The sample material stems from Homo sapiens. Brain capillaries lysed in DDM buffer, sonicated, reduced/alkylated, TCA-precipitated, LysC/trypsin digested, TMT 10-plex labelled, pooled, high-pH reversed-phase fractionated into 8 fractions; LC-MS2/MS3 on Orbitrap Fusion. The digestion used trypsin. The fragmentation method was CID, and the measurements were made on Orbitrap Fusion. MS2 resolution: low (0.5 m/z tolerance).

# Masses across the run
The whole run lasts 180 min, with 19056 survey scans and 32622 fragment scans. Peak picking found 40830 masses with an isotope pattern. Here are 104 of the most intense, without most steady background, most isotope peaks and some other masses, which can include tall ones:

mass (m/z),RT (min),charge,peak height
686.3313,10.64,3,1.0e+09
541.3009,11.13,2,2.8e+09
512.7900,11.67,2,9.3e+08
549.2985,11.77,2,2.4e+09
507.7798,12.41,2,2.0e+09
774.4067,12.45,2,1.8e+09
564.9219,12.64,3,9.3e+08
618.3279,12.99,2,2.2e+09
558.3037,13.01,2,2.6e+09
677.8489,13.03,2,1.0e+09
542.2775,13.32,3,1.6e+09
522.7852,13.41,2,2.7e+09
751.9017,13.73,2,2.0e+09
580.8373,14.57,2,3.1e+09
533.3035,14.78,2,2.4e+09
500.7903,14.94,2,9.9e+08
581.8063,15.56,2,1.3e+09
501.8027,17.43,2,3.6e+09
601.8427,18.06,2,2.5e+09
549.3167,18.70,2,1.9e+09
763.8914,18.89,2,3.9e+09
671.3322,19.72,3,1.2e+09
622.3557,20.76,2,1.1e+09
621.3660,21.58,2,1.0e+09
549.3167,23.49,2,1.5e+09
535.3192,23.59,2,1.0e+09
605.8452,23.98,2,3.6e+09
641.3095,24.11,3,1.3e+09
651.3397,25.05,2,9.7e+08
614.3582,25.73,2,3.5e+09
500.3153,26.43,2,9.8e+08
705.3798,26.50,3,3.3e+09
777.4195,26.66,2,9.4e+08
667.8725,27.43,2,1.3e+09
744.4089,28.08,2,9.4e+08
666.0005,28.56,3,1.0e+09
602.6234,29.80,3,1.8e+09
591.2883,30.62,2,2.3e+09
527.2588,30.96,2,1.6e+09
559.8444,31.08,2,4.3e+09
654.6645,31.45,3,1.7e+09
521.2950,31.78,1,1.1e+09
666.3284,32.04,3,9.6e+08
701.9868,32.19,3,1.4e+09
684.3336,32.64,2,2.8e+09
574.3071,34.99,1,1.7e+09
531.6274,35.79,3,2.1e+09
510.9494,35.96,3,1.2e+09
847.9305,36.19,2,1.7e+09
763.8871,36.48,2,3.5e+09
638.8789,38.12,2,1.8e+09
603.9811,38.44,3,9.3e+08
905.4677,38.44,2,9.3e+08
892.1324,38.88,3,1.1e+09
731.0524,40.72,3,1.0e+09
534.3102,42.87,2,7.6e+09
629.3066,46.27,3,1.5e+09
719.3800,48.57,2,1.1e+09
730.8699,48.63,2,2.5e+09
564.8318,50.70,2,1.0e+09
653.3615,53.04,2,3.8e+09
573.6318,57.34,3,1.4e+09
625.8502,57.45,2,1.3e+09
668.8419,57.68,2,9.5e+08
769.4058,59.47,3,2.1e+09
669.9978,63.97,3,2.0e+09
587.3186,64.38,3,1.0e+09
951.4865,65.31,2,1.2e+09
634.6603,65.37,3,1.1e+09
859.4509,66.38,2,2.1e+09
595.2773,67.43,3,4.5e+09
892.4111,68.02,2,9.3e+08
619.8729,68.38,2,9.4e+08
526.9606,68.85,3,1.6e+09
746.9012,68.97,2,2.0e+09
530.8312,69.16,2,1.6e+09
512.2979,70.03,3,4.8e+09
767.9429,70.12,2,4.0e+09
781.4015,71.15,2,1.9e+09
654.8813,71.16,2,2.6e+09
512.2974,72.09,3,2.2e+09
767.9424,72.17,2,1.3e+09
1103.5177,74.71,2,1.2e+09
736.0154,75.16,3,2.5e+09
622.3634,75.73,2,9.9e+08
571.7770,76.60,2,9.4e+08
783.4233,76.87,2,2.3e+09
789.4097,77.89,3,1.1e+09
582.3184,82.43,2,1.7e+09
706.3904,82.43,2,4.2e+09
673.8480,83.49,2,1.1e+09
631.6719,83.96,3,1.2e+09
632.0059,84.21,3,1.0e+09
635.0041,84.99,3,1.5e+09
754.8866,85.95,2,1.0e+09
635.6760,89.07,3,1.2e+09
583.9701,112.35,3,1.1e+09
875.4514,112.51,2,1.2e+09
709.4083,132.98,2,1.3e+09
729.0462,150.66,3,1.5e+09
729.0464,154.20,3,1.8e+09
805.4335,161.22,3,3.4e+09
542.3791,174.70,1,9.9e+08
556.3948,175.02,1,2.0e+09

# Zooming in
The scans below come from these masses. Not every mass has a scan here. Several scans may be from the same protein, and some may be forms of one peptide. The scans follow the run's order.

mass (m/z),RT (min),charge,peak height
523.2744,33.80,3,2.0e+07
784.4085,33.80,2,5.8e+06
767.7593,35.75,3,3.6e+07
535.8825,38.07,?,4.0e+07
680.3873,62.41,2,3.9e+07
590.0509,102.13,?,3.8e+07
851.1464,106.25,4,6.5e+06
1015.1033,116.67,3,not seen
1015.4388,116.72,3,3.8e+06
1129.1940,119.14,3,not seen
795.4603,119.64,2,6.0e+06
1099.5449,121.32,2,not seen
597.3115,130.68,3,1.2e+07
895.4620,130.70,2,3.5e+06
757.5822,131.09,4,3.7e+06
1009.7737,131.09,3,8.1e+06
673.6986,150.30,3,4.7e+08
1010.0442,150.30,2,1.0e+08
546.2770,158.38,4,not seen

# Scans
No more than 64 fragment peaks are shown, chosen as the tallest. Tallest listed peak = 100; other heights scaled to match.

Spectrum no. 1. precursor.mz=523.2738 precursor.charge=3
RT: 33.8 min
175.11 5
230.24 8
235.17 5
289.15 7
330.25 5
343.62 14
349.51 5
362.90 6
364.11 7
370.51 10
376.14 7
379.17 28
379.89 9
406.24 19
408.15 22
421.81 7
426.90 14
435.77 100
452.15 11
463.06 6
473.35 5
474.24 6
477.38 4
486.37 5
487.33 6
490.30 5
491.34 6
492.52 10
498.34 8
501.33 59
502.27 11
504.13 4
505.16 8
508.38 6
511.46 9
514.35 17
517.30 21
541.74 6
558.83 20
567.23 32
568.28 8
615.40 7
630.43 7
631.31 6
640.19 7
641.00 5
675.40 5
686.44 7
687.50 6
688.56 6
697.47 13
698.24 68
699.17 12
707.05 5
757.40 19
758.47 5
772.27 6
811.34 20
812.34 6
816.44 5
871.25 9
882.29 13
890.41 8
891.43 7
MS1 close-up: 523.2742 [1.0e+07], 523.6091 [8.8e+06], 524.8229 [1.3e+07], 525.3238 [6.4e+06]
Assigned peaks: y1 +R = 175.11 | y2 +N = 289.15 | y3 +Y = 452.15 | y4 +D = 567.23 | y5 +M = 698.24 | y6 +I = 811.34 | y6++ = 406.24 | y7 +A = 882.29 | y8++ +A = 477.38 | y9++ +E = 541.74 | b2 +K[TMT6plex]Q = 486.37 | b3 +E = 615.40 | b4 +A = 686.44 | b4++ = 343.62 | b5 +A = 757.40 | b5++ = 379.17 | b6++ +I = 435.77 | b7++ +M = 501.33 | b8++ +D = 558.83 | b10++ +YN = 697.47 | b6-H2O++ = 426.90 | a1 = 330.25 | precursor-H2O+++ = 517.30 | y4 M+1 = 568.28 | y5 M+1 = 699.17 | b5 M+1 = 758.47 | y6 M+1 = 812.34
Best candidate: K[TMT6plex]QEAAIMDYNR
ID confidence: very likely, 95%

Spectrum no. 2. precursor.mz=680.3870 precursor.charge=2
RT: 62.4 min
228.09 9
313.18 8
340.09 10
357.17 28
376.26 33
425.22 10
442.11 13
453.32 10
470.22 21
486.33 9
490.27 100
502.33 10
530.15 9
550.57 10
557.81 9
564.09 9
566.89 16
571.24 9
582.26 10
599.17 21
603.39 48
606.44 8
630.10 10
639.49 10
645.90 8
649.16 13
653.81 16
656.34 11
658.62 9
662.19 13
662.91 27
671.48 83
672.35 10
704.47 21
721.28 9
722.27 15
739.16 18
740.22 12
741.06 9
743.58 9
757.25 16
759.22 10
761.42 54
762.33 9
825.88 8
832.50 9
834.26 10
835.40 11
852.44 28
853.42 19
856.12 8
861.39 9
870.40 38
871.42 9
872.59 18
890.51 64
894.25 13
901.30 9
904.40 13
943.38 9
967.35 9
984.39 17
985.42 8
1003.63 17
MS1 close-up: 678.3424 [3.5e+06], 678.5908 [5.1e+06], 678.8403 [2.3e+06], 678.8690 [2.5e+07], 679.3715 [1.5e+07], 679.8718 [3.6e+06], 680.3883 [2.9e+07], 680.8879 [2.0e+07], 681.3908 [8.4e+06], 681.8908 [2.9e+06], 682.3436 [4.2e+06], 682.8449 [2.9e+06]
Assigned peaks: y1 +K[TMT6plex] = 376.26 | y2 +N = 490.27 | y3 +L = 603.39 | y4 +T = 704.47 | y5 +G = 761.42 | y6 +E = 890.51 | y7 +I = 1003.63 | y7++ = 502.33 | y8++ +E = 566.89 | b2 +LN = 228.09 | b3 +E = 357.17 | b4 +I = 470.22 | b5 +E = 599.17 | b6 +G = 656.34 | b7 +T = 757.25 | b8 +L = 870.40 | b9 +N = 984.39 | b3-NH3 = 340.09 | b5-NH3 = 582.26 | b8-H2O = 852.44 | precursor-H2O++ = 671.48 | y5 M+1 = 762.33 | b8 M+1 = 871.42 | b9 M+1 = 985.42
Best candidate: LNEIEGTLNK[TMT6plex]
ID confidence: near certain, 99%

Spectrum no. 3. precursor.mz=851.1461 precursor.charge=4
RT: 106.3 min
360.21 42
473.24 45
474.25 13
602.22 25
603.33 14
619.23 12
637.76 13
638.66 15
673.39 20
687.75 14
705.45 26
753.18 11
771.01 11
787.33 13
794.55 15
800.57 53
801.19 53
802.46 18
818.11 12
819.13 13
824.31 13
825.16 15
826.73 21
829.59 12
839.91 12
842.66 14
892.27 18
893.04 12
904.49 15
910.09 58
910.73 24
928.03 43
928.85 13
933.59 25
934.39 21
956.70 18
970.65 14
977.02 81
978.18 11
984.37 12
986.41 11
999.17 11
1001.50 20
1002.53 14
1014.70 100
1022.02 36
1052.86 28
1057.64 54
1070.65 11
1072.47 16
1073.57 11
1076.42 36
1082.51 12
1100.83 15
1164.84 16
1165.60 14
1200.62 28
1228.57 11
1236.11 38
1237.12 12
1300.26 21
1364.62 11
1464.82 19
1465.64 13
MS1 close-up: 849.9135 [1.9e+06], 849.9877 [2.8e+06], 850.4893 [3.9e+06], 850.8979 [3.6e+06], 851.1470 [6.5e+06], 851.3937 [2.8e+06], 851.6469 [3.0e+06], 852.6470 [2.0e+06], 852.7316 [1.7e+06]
Assigned peaks: y3 +NAR = 360.21 | y4 +I = 473.24 | y5 +E = 602.22 | y6 +A = 673.39 | y7 +E = 802.46 | y9 +AQ = 1001.50 | y10 +A = 1072.47 | y11 +Q = 1200.62 | y23++ = 1228.57 | b8++ = 687.75 | b12++ = 928.03 | b13++ +G = 956.70 | b14++ +M = 1022.02 | b15++ +A = 1057.64 | b19++ = 1236.11 | b20++ +Q = 1300.26 | b21++ +E = 1364.62 | b23++ +AE = 1464.82 | y16-H2O++ = 800.57 | y4 M+1 = 474.25 | y9 M+1 = 1002.53 | y10 M+1 = 1073.57
Best candidate: [TMT6plex]-K[TMT6plex]QDDADQDMM[Oxidation]MAGMASQAAQEAEINAR picked at isotope +1
ID confidence: toss-up, 50%
Next best: [TMT6plex]-K[TMT6plex]QDDADQDMMM[Oxidation]AGMASQAAQEAEINAR picked at isotope +1 [long shot, 30%]; [TMT6plex]-K[TMT6plex]QDDADQDM[Oxidation]MMAGMASQAAQEAEINAR picked at isotope +1 [long shot, 20%]
The doubt is over which residue is modified.

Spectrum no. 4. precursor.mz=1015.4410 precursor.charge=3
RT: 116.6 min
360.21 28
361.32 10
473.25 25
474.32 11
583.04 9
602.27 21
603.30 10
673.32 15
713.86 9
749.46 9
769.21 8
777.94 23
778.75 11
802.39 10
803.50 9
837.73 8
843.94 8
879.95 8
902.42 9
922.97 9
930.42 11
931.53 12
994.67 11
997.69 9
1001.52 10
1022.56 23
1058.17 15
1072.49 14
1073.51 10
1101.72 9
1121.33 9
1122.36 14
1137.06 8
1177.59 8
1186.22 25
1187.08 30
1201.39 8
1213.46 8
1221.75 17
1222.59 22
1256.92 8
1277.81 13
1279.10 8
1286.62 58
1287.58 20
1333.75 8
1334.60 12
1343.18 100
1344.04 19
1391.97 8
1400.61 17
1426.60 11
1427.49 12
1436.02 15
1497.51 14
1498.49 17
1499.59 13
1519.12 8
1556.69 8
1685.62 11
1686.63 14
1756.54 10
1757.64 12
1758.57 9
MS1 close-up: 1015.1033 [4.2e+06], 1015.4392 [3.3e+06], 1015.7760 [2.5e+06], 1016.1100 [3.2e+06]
Assigned peaks: y3 +NAR = 360.21 | y5 +EI = 602.27 | y6 +A = 673.32 | y7 +E = 802.39 | y8 +Q = 930.42 | y9 +A = 1001.52 | y10 +A = 1072.49 | y12 +SQ = 1287.58 | b6 = 902.42 | b10 = 1426.60 | b10++ = 713.86 | b11 +A = 1497.51 | b12++ +G = 777.94 | b13 +M = 1685.62 | b14 +A = 1756.54 | b19++ = 1121.33 | b20++ +E = 1186.22 | b21++ +A = 1221.75 | y18-H2O++ = 931.53 | b23-H2O++ = 1333.75 | y4 or b2 = 473.25 | y3 M+1 = 361.32 | y5 M+1 = 603.30 | y10 M+1 = 1073.51 | b13 M+1 = 1686.63 | b14 M+1 = 1757.64
Best candidate: [TMT6plex]-QDDADQDM[Oxidation]MMAGMASQAAQEAEINAR picked at isotope +1
ID confidence: toss-up, 40%
Next best: [TMT6plex]-Q[Deamidated]DDADQDM[Oxidation]MMAGMASQAAQEAEINAR [long shot, 35%]; [TMT6plex]-Q[Deamidated]DDADQDMM[Oxidation]MAGMASQAAQEAEINAR [long shot, 5%]; [TMT6plex]-Q[Deamidated]DDADQDMMM[Oxidation]AGMASQAAQEAEINAR [long shot, 5%]; something unlisted [long shot, 15%]

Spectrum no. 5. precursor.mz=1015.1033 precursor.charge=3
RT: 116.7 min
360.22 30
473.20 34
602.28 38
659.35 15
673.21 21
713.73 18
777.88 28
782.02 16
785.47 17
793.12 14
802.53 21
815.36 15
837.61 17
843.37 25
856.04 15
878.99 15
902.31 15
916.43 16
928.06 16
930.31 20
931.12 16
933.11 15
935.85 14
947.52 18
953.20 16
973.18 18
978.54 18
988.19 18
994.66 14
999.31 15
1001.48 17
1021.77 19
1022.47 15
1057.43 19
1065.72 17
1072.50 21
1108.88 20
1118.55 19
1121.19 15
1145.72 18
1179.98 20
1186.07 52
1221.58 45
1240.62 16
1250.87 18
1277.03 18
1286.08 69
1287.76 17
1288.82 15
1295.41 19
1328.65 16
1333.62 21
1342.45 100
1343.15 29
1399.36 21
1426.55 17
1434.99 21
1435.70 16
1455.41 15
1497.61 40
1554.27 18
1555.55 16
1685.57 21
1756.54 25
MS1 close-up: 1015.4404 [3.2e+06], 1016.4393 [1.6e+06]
Assigned peaks: y3 +NAR = 360.22 | y5 +EI = 602.28 | y6 +A = 673.21 | y7 +E = 802.53 | y8 +Q = 930.31 | y9 +A = 1001.48 | y10 +A = 1072.50 | y12 +SQ = 1287.76 | b4 = 659.35 | b6 +DQ = 902.31 | b9 +DM[Oxidation]M = 1295.41 | b10 +M = 1426.55 | b11 +A = 1497.61 | b13 +GM = 1685.57 | b13++ = 843.37 | b14 +A = 1756.54 | b14++ = 878.99 | b17++ +SQA = 1021.77 | b18++ +A = 1057.43 | b20++ +QE = 1186.07 | b21++ +A = 1221.58 | b23++ +EI = 1342.45 | b25++ +NA = 1434.99 | b7-H2O = 999.31 | b23-H2O++ = 1333.62 | y4 or b2 = 473.20 | b22-H2O++ or y24-H2O++ = 1277.03 | y24++ or b22++ = 1286.08 | y12 M+1 = 1288.82
Best candidate: [TMT6plex]-QDDADQDM[Oxidation]MMAGMASQAAQEAEINAR
ID confidence: toss-up, 55%
Next best: [TMT6plex]-QDDADQDMM[Oxidation]MAGMASQAAQEAEINAR [long shot, 35%]; [TMT6plex]-QDDADQDMMM[Oxidation]AGMASQAAQEAEINAR [long shot, 5%]
The doubt is over which residue is modified.

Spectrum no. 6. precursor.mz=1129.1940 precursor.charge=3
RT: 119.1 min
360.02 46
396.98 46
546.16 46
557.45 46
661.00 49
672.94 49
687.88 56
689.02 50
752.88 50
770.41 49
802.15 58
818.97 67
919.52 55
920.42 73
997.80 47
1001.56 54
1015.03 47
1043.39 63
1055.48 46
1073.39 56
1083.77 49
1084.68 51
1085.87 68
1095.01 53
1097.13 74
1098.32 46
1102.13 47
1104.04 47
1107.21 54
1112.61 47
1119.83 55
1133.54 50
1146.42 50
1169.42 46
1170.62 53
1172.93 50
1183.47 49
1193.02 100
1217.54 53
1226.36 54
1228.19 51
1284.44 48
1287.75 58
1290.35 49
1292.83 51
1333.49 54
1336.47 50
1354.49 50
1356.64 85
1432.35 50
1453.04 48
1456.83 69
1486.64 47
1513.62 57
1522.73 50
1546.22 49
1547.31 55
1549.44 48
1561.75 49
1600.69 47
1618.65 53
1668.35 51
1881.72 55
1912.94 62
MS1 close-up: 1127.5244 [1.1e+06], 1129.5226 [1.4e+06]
Assigned peaks: y3 +NAR = 360.02 | y9 = 1001.56 | y12 +SQA = 1287.75 | b8++ = 687.88 | b10++ +MM = 818.97 | b18++ = 1193.02 | b19++ +A = 1228.19 | b21++ +QE = 1356.64 | b23++ +AE = 1456.83 | b24++ +I = 1513.62
Best candidate: [TMT6plex]-K[TMT6plex]QDDADQDMMMAGMASQAAQEAEINAR picked at isotope +1
ID confidence: very likely, 85%
Next best: something unlisted [long shot, 15%]

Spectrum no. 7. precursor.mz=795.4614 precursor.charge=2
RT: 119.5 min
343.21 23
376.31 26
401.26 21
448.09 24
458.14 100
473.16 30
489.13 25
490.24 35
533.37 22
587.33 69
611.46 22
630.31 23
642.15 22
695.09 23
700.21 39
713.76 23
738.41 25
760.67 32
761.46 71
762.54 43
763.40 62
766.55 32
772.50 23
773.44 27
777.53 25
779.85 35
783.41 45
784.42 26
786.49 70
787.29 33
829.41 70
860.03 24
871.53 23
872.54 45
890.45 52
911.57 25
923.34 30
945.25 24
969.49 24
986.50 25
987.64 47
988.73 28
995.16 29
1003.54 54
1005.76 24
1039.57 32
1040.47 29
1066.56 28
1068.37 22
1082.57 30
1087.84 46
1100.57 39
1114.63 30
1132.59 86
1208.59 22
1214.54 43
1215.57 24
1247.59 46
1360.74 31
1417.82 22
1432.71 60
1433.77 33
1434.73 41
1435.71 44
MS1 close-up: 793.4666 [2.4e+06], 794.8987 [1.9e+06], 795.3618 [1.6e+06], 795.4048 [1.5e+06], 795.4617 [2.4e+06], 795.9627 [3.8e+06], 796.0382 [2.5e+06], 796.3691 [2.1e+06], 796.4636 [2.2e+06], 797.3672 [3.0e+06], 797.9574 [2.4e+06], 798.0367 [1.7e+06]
Against scan 2, the neutral mass is about 230.15 Da heavier. Recurring here: scan 2's y1, y2, y5, y6 and y7. Shifted by that mass: scan 2's b2 to 458.14, b3 to 587.33, b4 to 700.21, b5 to 829.41, b8 to 1100.57.
Assigned peaks: y1 +K[TMT6plex] = 376.31 | y2 +N = 490.24 | y5 +GTL = 761.46 | y6 +E = 890.45 | y7 +I = 1003.54 | y8 +E = 1132.59 | y9 +N[Deamidated] = 1247.59 | b1 +[TMT6plex]-L = 343.21 | b2 +N[Deamidated] = 458.14 | b3 +E = 587.33 | b4 +I = 700.21 | b5 +E = 829.41 | b8 +GTL = 1100.57 | b9 +N = 1214.54 | y7-NH3 = 986.50 | b7-H2O = 969.49 | b8-H2O = 1082.57 | precursor-H2O++ = 786.49 | y5 M+1 = 762.54 | b9 M+1 = 1215.57
Best candidate: [TMT6plex]-LN[Deamidated]EIEGTLNK[TMT6plex]
ID confidence: near certain, 99%

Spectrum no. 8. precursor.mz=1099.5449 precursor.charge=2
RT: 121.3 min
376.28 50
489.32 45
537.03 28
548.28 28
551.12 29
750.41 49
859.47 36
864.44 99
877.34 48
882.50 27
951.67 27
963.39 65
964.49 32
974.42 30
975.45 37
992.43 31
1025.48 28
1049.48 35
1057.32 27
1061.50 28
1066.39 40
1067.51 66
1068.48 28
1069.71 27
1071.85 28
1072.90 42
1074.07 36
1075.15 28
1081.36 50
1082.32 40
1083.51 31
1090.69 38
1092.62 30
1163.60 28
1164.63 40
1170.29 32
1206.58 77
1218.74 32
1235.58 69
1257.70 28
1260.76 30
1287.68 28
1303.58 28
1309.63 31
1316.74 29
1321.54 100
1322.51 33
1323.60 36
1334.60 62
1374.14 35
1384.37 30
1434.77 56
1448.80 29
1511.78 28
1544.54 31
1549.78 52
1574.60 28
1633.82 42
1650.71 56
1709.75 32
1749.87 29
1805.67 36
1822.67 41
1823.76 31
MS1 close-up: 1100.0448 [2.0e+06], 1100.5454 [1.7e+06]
Assigned peaks: y1 +K[TMT6plex] = 376.28 | y2 +L = 489.32 | y4 +NM[Oxidation] = 750.41 | y5 +N = 864.44 | y6 +V = 963.39 | y7 +E = 1092.62 | y8 +N = 1206.58 | y9 +D = 1321.54 | y10 +L = 1434.77 | y11 +D = 1549.78 | y12 +T = 1650.71 | y13 +V = 1749.87 | y15++ +AE = 975.45 | b5 = 548.28 | b8 +TDL = 877.34 | b9 +D = 992.43 | b11 +NE = 1235.58 | b12 +V = 1334.60 | b13 +N = 1448.80 | b15 +NM[Oxidation] = 1709.75 | b16 +L = 1822.67 | y9-H2O = 1303.58 | b9-H2O = 974.42 | b12-H2O = 1316.74 | precursor-H2O++ = 1090.69 | y6 M+1 = 964.49 | y9 M+1 = 1322.51 | b16 M+1 = 1823.76
Best candidate: TFAEVTDLDNEVNNM[Oxidation]LK[TMT6plex]
ID confidence: near certain, 99%

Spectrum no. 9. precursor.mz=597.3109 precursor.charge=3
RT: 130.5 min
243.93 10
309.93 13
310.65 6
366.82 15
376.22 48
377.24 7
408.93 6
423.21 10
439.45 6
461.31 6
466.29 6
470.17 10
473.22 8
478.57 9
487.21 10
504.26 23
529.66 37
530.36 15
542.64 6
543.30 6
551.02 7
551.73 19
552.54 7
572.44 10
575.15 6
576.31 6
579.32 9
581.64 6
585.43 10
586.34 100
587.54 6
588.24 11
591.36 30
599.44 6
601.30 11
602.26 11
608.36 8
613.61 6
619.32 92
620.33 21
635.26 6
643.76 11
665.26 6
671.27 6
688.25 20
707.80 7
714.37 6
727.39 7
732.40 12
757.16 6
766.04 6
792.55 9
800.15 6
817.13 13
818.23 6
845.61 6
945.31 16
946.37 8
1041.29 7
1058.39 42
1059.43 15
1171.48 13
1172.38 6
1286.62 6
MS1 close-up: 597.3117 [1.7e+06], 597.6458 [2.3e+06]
Assigned peaks: y1 +K[TMT6plex] = 376.22 | y2 +Q = 504.26 | y3 +D = 619.32 | y4 +I = 732.40 | y4++ = 366.82 | y5 +L = 845.61 | y5++ = 423.21 | y7++ +EQ = 551.73 | y8++ +L = 608.36 | y9++ +N = 665.26 | b5 = 575.15 | b6 +L = 688.25 | b7 +E = 817.13 | b8 +Q = 945.31 | b8++ = 473.22 | b9 +L = 1058.39 | b9++ = 529.66 | b10 +I = 1171.48 | b10++ = 586.34 | b11 +D = 1286.62 | b11++ = 643.76 | b12++ +Q = 707.80 | y3-H2O = 601.30 | y4-H2O = 714.37 | y8-H2O++ = 599.44 | b6-NH3 = 671.27 | y6++ or y2-NH3 = 487.21 | precursor-H2O+++ = 591.36 | y1 M+1 = 377.24 | y3 M+1 = 620.33 | b7 M+1 = 818.23 | b8 M+1 = 946.37 | b9 M+1 = 1059.43 | b10 M+1 = 1172.38
Best candidate: MEAENLEQLIDQK[TMT6plex]
ID confidence: near certain, 99%

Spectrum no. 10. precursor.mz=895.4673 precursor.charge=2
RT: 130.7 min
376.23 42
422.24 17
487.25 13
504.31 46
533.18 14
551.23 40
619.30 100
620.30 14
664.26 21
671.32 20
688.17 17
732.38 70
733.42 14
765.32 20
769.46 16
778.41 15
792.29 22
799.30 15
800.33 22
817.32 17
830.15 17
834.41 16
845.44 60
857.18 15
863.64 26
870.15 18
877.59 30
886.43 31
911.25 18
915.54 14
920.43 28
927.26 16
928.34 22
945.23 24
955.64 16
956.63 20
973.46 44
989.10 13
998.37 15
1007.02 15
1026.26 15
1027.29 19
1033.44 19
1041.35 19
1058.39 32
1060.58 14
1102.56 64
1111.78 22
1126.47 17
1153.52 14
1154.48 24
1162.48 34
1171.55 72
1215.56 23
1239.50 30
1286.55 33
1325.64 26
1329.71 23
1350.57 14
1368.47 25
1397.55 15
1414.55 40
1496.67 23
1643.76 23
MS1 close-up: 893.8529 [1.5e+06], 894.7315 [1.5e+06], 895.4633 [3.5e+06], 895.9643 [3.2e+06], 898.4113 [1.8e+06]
The same neutral mass as scan 9, at another charge and at about the same time. Recurring here: scan 9's b9, b10, b11, y1, y2, y3, y4 and y5.
Assigned peaks: y1 +K[TMT6plex] = 376.23 | y2 +Q = 504.31 | y3 +D = 619.30 | y4 +I = 732.38 | y5 +L = 845.44 | y6 +Q = 973.46 | y7 +E = 1102.56 | y8 +L = 1215.56 | y9 +N = 1329.71 | y11++ +AE = 765.32 | y12++ +E = 830.15 | b6 = 688.17 | b7 +E = 817.32 | b8 +Q = 945.23 | b9 +L = 1058.39 | b10 +I = 1171.55 | b11 +D = 1286.55 | b12 +Q = 1414.55 | b7-H2O = 799.30 | b7-NH3 = 800.33 | b8-H2O = 927.26 | b8-NH3 = 928.34 | b9-NH3 = 1041.35 | b10-H2O = 1153.52 | b10-NH3 = 1154.48 | b12-NH3 = 1397.55 | y2-NH3 or y6++ = 487.25 | precursor-H2O++ = 886.43 | y3 M+1 = 620.30 | y4 M+1 = 733.42
Best candidate: MEAENLEQLIDQK[TMT6plex]
ID confidence: near certain, 99%

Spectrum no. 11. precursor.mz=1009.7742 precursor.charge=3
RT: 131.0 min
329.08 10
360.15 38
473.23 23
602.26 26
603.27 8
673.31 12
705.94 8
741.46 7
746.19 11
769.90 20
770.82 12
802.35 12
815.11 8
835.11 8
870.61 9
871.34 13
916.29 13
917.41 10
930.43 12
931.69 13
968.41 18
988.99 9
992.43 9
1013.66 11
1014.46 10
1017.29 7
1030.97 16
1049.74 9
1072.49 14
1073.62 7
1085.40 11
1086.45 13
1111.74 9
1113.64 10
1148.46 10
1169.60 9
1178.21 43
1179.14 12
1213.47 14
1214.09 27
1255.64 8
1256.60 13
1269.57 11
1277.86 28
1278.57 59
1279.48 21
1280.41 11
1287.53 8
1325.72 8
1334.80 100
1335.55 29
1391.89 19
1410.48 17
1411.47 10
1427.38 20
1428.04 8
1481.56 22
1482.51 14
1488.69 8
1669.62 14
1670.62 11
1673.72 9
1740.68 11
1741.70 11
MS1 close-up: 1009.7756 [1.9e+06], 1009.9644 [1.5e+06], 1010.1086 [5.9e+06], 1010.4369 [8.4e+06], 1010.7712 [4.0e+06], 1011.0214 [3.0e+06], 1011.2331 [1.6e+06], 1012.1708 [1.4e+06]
Assigned peaks: y3 +NAR = 360.15 | y5 +EI = 602.26 | y6 +A = 673.31 | y7 +E = 802.35 | y8 +Q = 930.43 | y10 +AA = 1072.49 | y12 +SQ = 1287.53 | y25++ = 1335.55 | b7 = 1017.29 | b8 +M = 1148.46 | b10 +MM = 1410.48 | b10++ = 705.94 | b11 +A = 1481.56 | b11++ = 741.46 | b12++ +G = 769.90 | b13 +M = 1669.62 | b14 +A = 1740.68 | b14++ = 871.34 | b18++ = 1049.74 | b19++ +Q = 1113.64 | b20++ +E = 1178.21 | b21++ +A = 1213.47 | b23++ +EI = 1334.80 | b24++ +N = 1391.89 | b25++ +A = 1427.38 | b23-H2O++ = 1325.72 | y4 or b2 = 473.23 | y24++ or b22++ = 1277.86 | y5 M+1 = 603.27 | y10 M+1 = 1073.62 | b10 M+1 = 1411.47 | b11 M+1 = 1482.51 | b13 M+1 = 1670.62 | b14 M+1 = 1741.70
Best candidate: [TMT6plex]-QDDADQDMMMAGMASQAAQEAEINAR
ID confidence: near certain, 99%

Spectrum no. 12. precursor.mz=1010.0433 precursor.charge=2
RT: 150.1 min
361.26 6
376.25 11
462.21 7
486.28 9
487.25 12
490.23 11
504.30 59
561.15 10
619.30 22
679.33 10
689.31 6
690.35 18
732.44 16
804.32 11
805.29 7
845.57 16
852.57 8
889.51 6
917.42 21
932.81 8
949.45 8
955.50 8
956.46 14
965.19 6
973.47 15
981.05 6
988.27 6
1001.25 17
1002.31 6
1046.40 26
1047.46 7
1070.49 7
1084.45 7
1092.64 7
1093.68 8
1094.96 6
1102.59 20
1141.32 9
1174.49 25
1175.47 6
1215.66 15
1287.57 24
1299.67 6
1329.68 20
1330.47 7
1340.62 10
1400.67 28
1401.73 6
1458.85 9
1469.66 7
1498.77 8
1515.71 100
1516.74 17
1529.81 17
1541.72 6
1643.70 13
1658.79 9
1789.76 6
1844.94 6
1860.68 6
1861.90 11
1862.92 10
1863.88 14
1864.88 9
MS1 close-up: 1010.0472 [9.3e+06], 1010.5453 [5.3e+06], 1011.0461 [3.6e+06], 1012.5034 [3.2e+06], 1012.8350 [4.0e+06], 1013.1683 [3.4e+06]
Relative to scan 10, this peptide measures about 229.15 Da heavier. Shared peaks include scan 10's y2, y3, y4, y5, y6, y7, y8 and y9. Shifted by that mass: scan 10's b6 to 917.42, b7 to 1046.40, b8 to 1174.49, b9 to 1287.57, b10 to 1400.67.
Assigned peaks: y1 +K[TMT6plex] = 376.25 | y2 +Q = 504.30 | y3 +D = 619.30 | y4 +I = 732.44 | y5 +L = 845.57 | y6 +Q = 973.47 | y7 +E = 1102.59 | y8 +L = 1215.66 | y9 +N = 1329.68 | y10 +E = 1458.85 | y11 +A = 1529.81 | y12 +E = 1658.79 | b1 +[TMT6plex]-M = 361.26 | b2 +E = 490.23 | b3 +A = 561.15 | b4 +E = 690.35 | b5 +N = 804.32 | b6 +L = 917.42 | b7 +E = 1046.40 | b8 +Q = 1174.49 | b9 +L = 1287.57 | b10 +I = 1400.67 | b11 +D = 1515.71 | b12 +Q = 1643.70 | y2-H2O = 486.28 | y6-H2O = 955.50 | y6-NH3 = 956.46 | y7-H2O = 1084.45 | b11-NH3 = 1498.77 | a2 = 462.21 | a6 = 889.51 | y2-NH3 or y6++ = 487.25 | precursor-H2O++ = 1001.25 | b5 M+1 = 805.29 | b7 M+1 = 1047.46 | b8 M+1 = 1175.47 | b10 M+1 = 1401.73 | b11 M+1 = 1516.74
Best candidate: [TMT6plex]-MEAENLEQLIDQK[TMT6plex]
ID confidence: near certain, 99%

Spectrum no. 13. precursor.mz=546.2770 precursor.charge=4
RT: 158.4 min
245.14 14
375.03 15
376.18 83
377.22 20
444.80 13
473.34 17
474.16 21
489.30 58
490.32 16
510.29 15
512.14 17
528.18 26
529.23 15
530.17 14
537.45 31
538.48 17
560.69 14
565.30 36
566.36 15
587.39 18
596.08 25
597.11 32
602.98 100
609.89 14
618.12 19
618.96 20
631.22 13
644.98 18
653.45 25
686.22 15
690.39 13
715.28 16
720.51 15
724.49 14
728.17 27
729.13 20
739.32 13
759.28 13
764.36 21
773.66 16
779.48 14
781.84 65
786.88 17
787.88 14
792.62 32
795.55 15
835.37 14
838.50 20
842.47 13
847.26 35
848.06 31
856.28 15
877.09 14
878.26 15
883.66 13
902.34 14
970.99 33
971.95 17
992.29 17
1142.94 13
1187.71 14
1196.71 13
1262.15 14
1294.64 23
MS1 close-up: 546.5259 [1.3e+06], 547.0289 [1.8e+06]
Compared with scan 8, this peptide measures about 16.00 Da lighter. The peaks in common include that scan's b9, y1 and y2.
Assigned peaks: y1 +K[TMT6plex] = 376.18 | y2 +L = 489.30 | y2++ = 245.14 | y8++ = 596.08 | y9++ +D = 653.45 | b7 = 764.36 | b9 +LD = 992.29 | b11++ +NE = 618.12 | b14++ +VNN = 781.84 | b15++ +M = 847.26 | b6-H2O = 631.22 | b15-H2O++ = 838.50 | y1 M+1 = 377.22 | y2 M+1 = 490.32
Best candidate: TFAEVTDLDNEVNNMLK[TMT6plex]
ID confidence: near certain, 99%

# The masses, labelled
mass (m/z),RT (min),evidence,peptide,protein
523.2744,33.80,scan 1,K[TMT6plex]QEAAIMDYNR,LAMC1
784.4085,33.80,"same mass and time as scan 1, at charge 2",K[TMT6plex]QEAAIMDYNR,LAMC1
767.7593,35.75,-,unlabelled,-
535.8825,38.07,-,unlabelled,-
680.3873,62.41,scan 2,LNEIEGTLNK[TMT6plex],LAMC1
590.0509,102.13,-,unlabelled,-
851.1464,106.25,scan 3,[TMT6plex]-K[TMT6plex]QDDADQDMM[Oxidation]MAGMASQAAQEAEINAR picked at isotope +1 (site uncertain),LAMC1
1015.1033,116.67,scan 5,[TMT6plex]-QDDADQDM[Oxidation]MMAGMASQAAQEAEINAR (site uncertain),LAMC1
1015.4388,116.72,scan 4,[TMT6plex]-QDDADQDM[Oxidation]MMAGMASQAAQEAEINAR picked at isotope +1 (modification uncertain),LAMC1
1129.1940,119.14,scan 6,[TMT6plex]-K[TMT6plex]QDDADQDMMMAGMASQAAQEAEINAR picked at isotope +1,LAMC1
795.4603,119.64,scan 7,[TMT6plex]-LN[Deamidated]EIEGTLNK[TMT6plex],LAMC1
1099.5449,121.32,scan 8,TFAEVTDLDNEVNNM[Oxidation]LK[TMT6plex],LAMC1
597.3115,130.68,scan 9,MEAENLEQLIDQK[TMT6plex],LAMC1
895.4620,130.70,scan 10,MEAENLEQLIDQK[TMT6plex],LAMC1
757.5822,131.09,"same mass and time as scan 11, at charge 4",[TMT6plex]-QDDADQDMMMAGMASQAAQEAEINAR,LAMC1
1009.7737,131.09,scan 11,[TMT6plex]-QDDADQDMMMAGMASQAAQEAEINAR,LAMC1
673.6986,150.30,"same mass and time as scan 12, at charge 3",[TMT6plex]-MEAENLEQLIDQK[TMT6plex],LAMC1
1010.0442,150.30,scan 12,[TMT6plex]-MEAENLEQLIDQK[TMT6plex],LAMC1
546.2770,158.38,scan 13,TFAEVTDLDNEVNNMLK[TMT6plex],LAMC1

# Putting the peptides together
- Scans 1, 2, 3, 4, 5, 6, 7, 8, 9, 10, 11, 12 and 13: 6 peptides of Laminin subunit gamma-1 (LAMC1, P11047). These scans cover residues 1291-1303, 1450-1466, 1478-1504, 1535-1544 and 1567-1577 of its 1609 residues.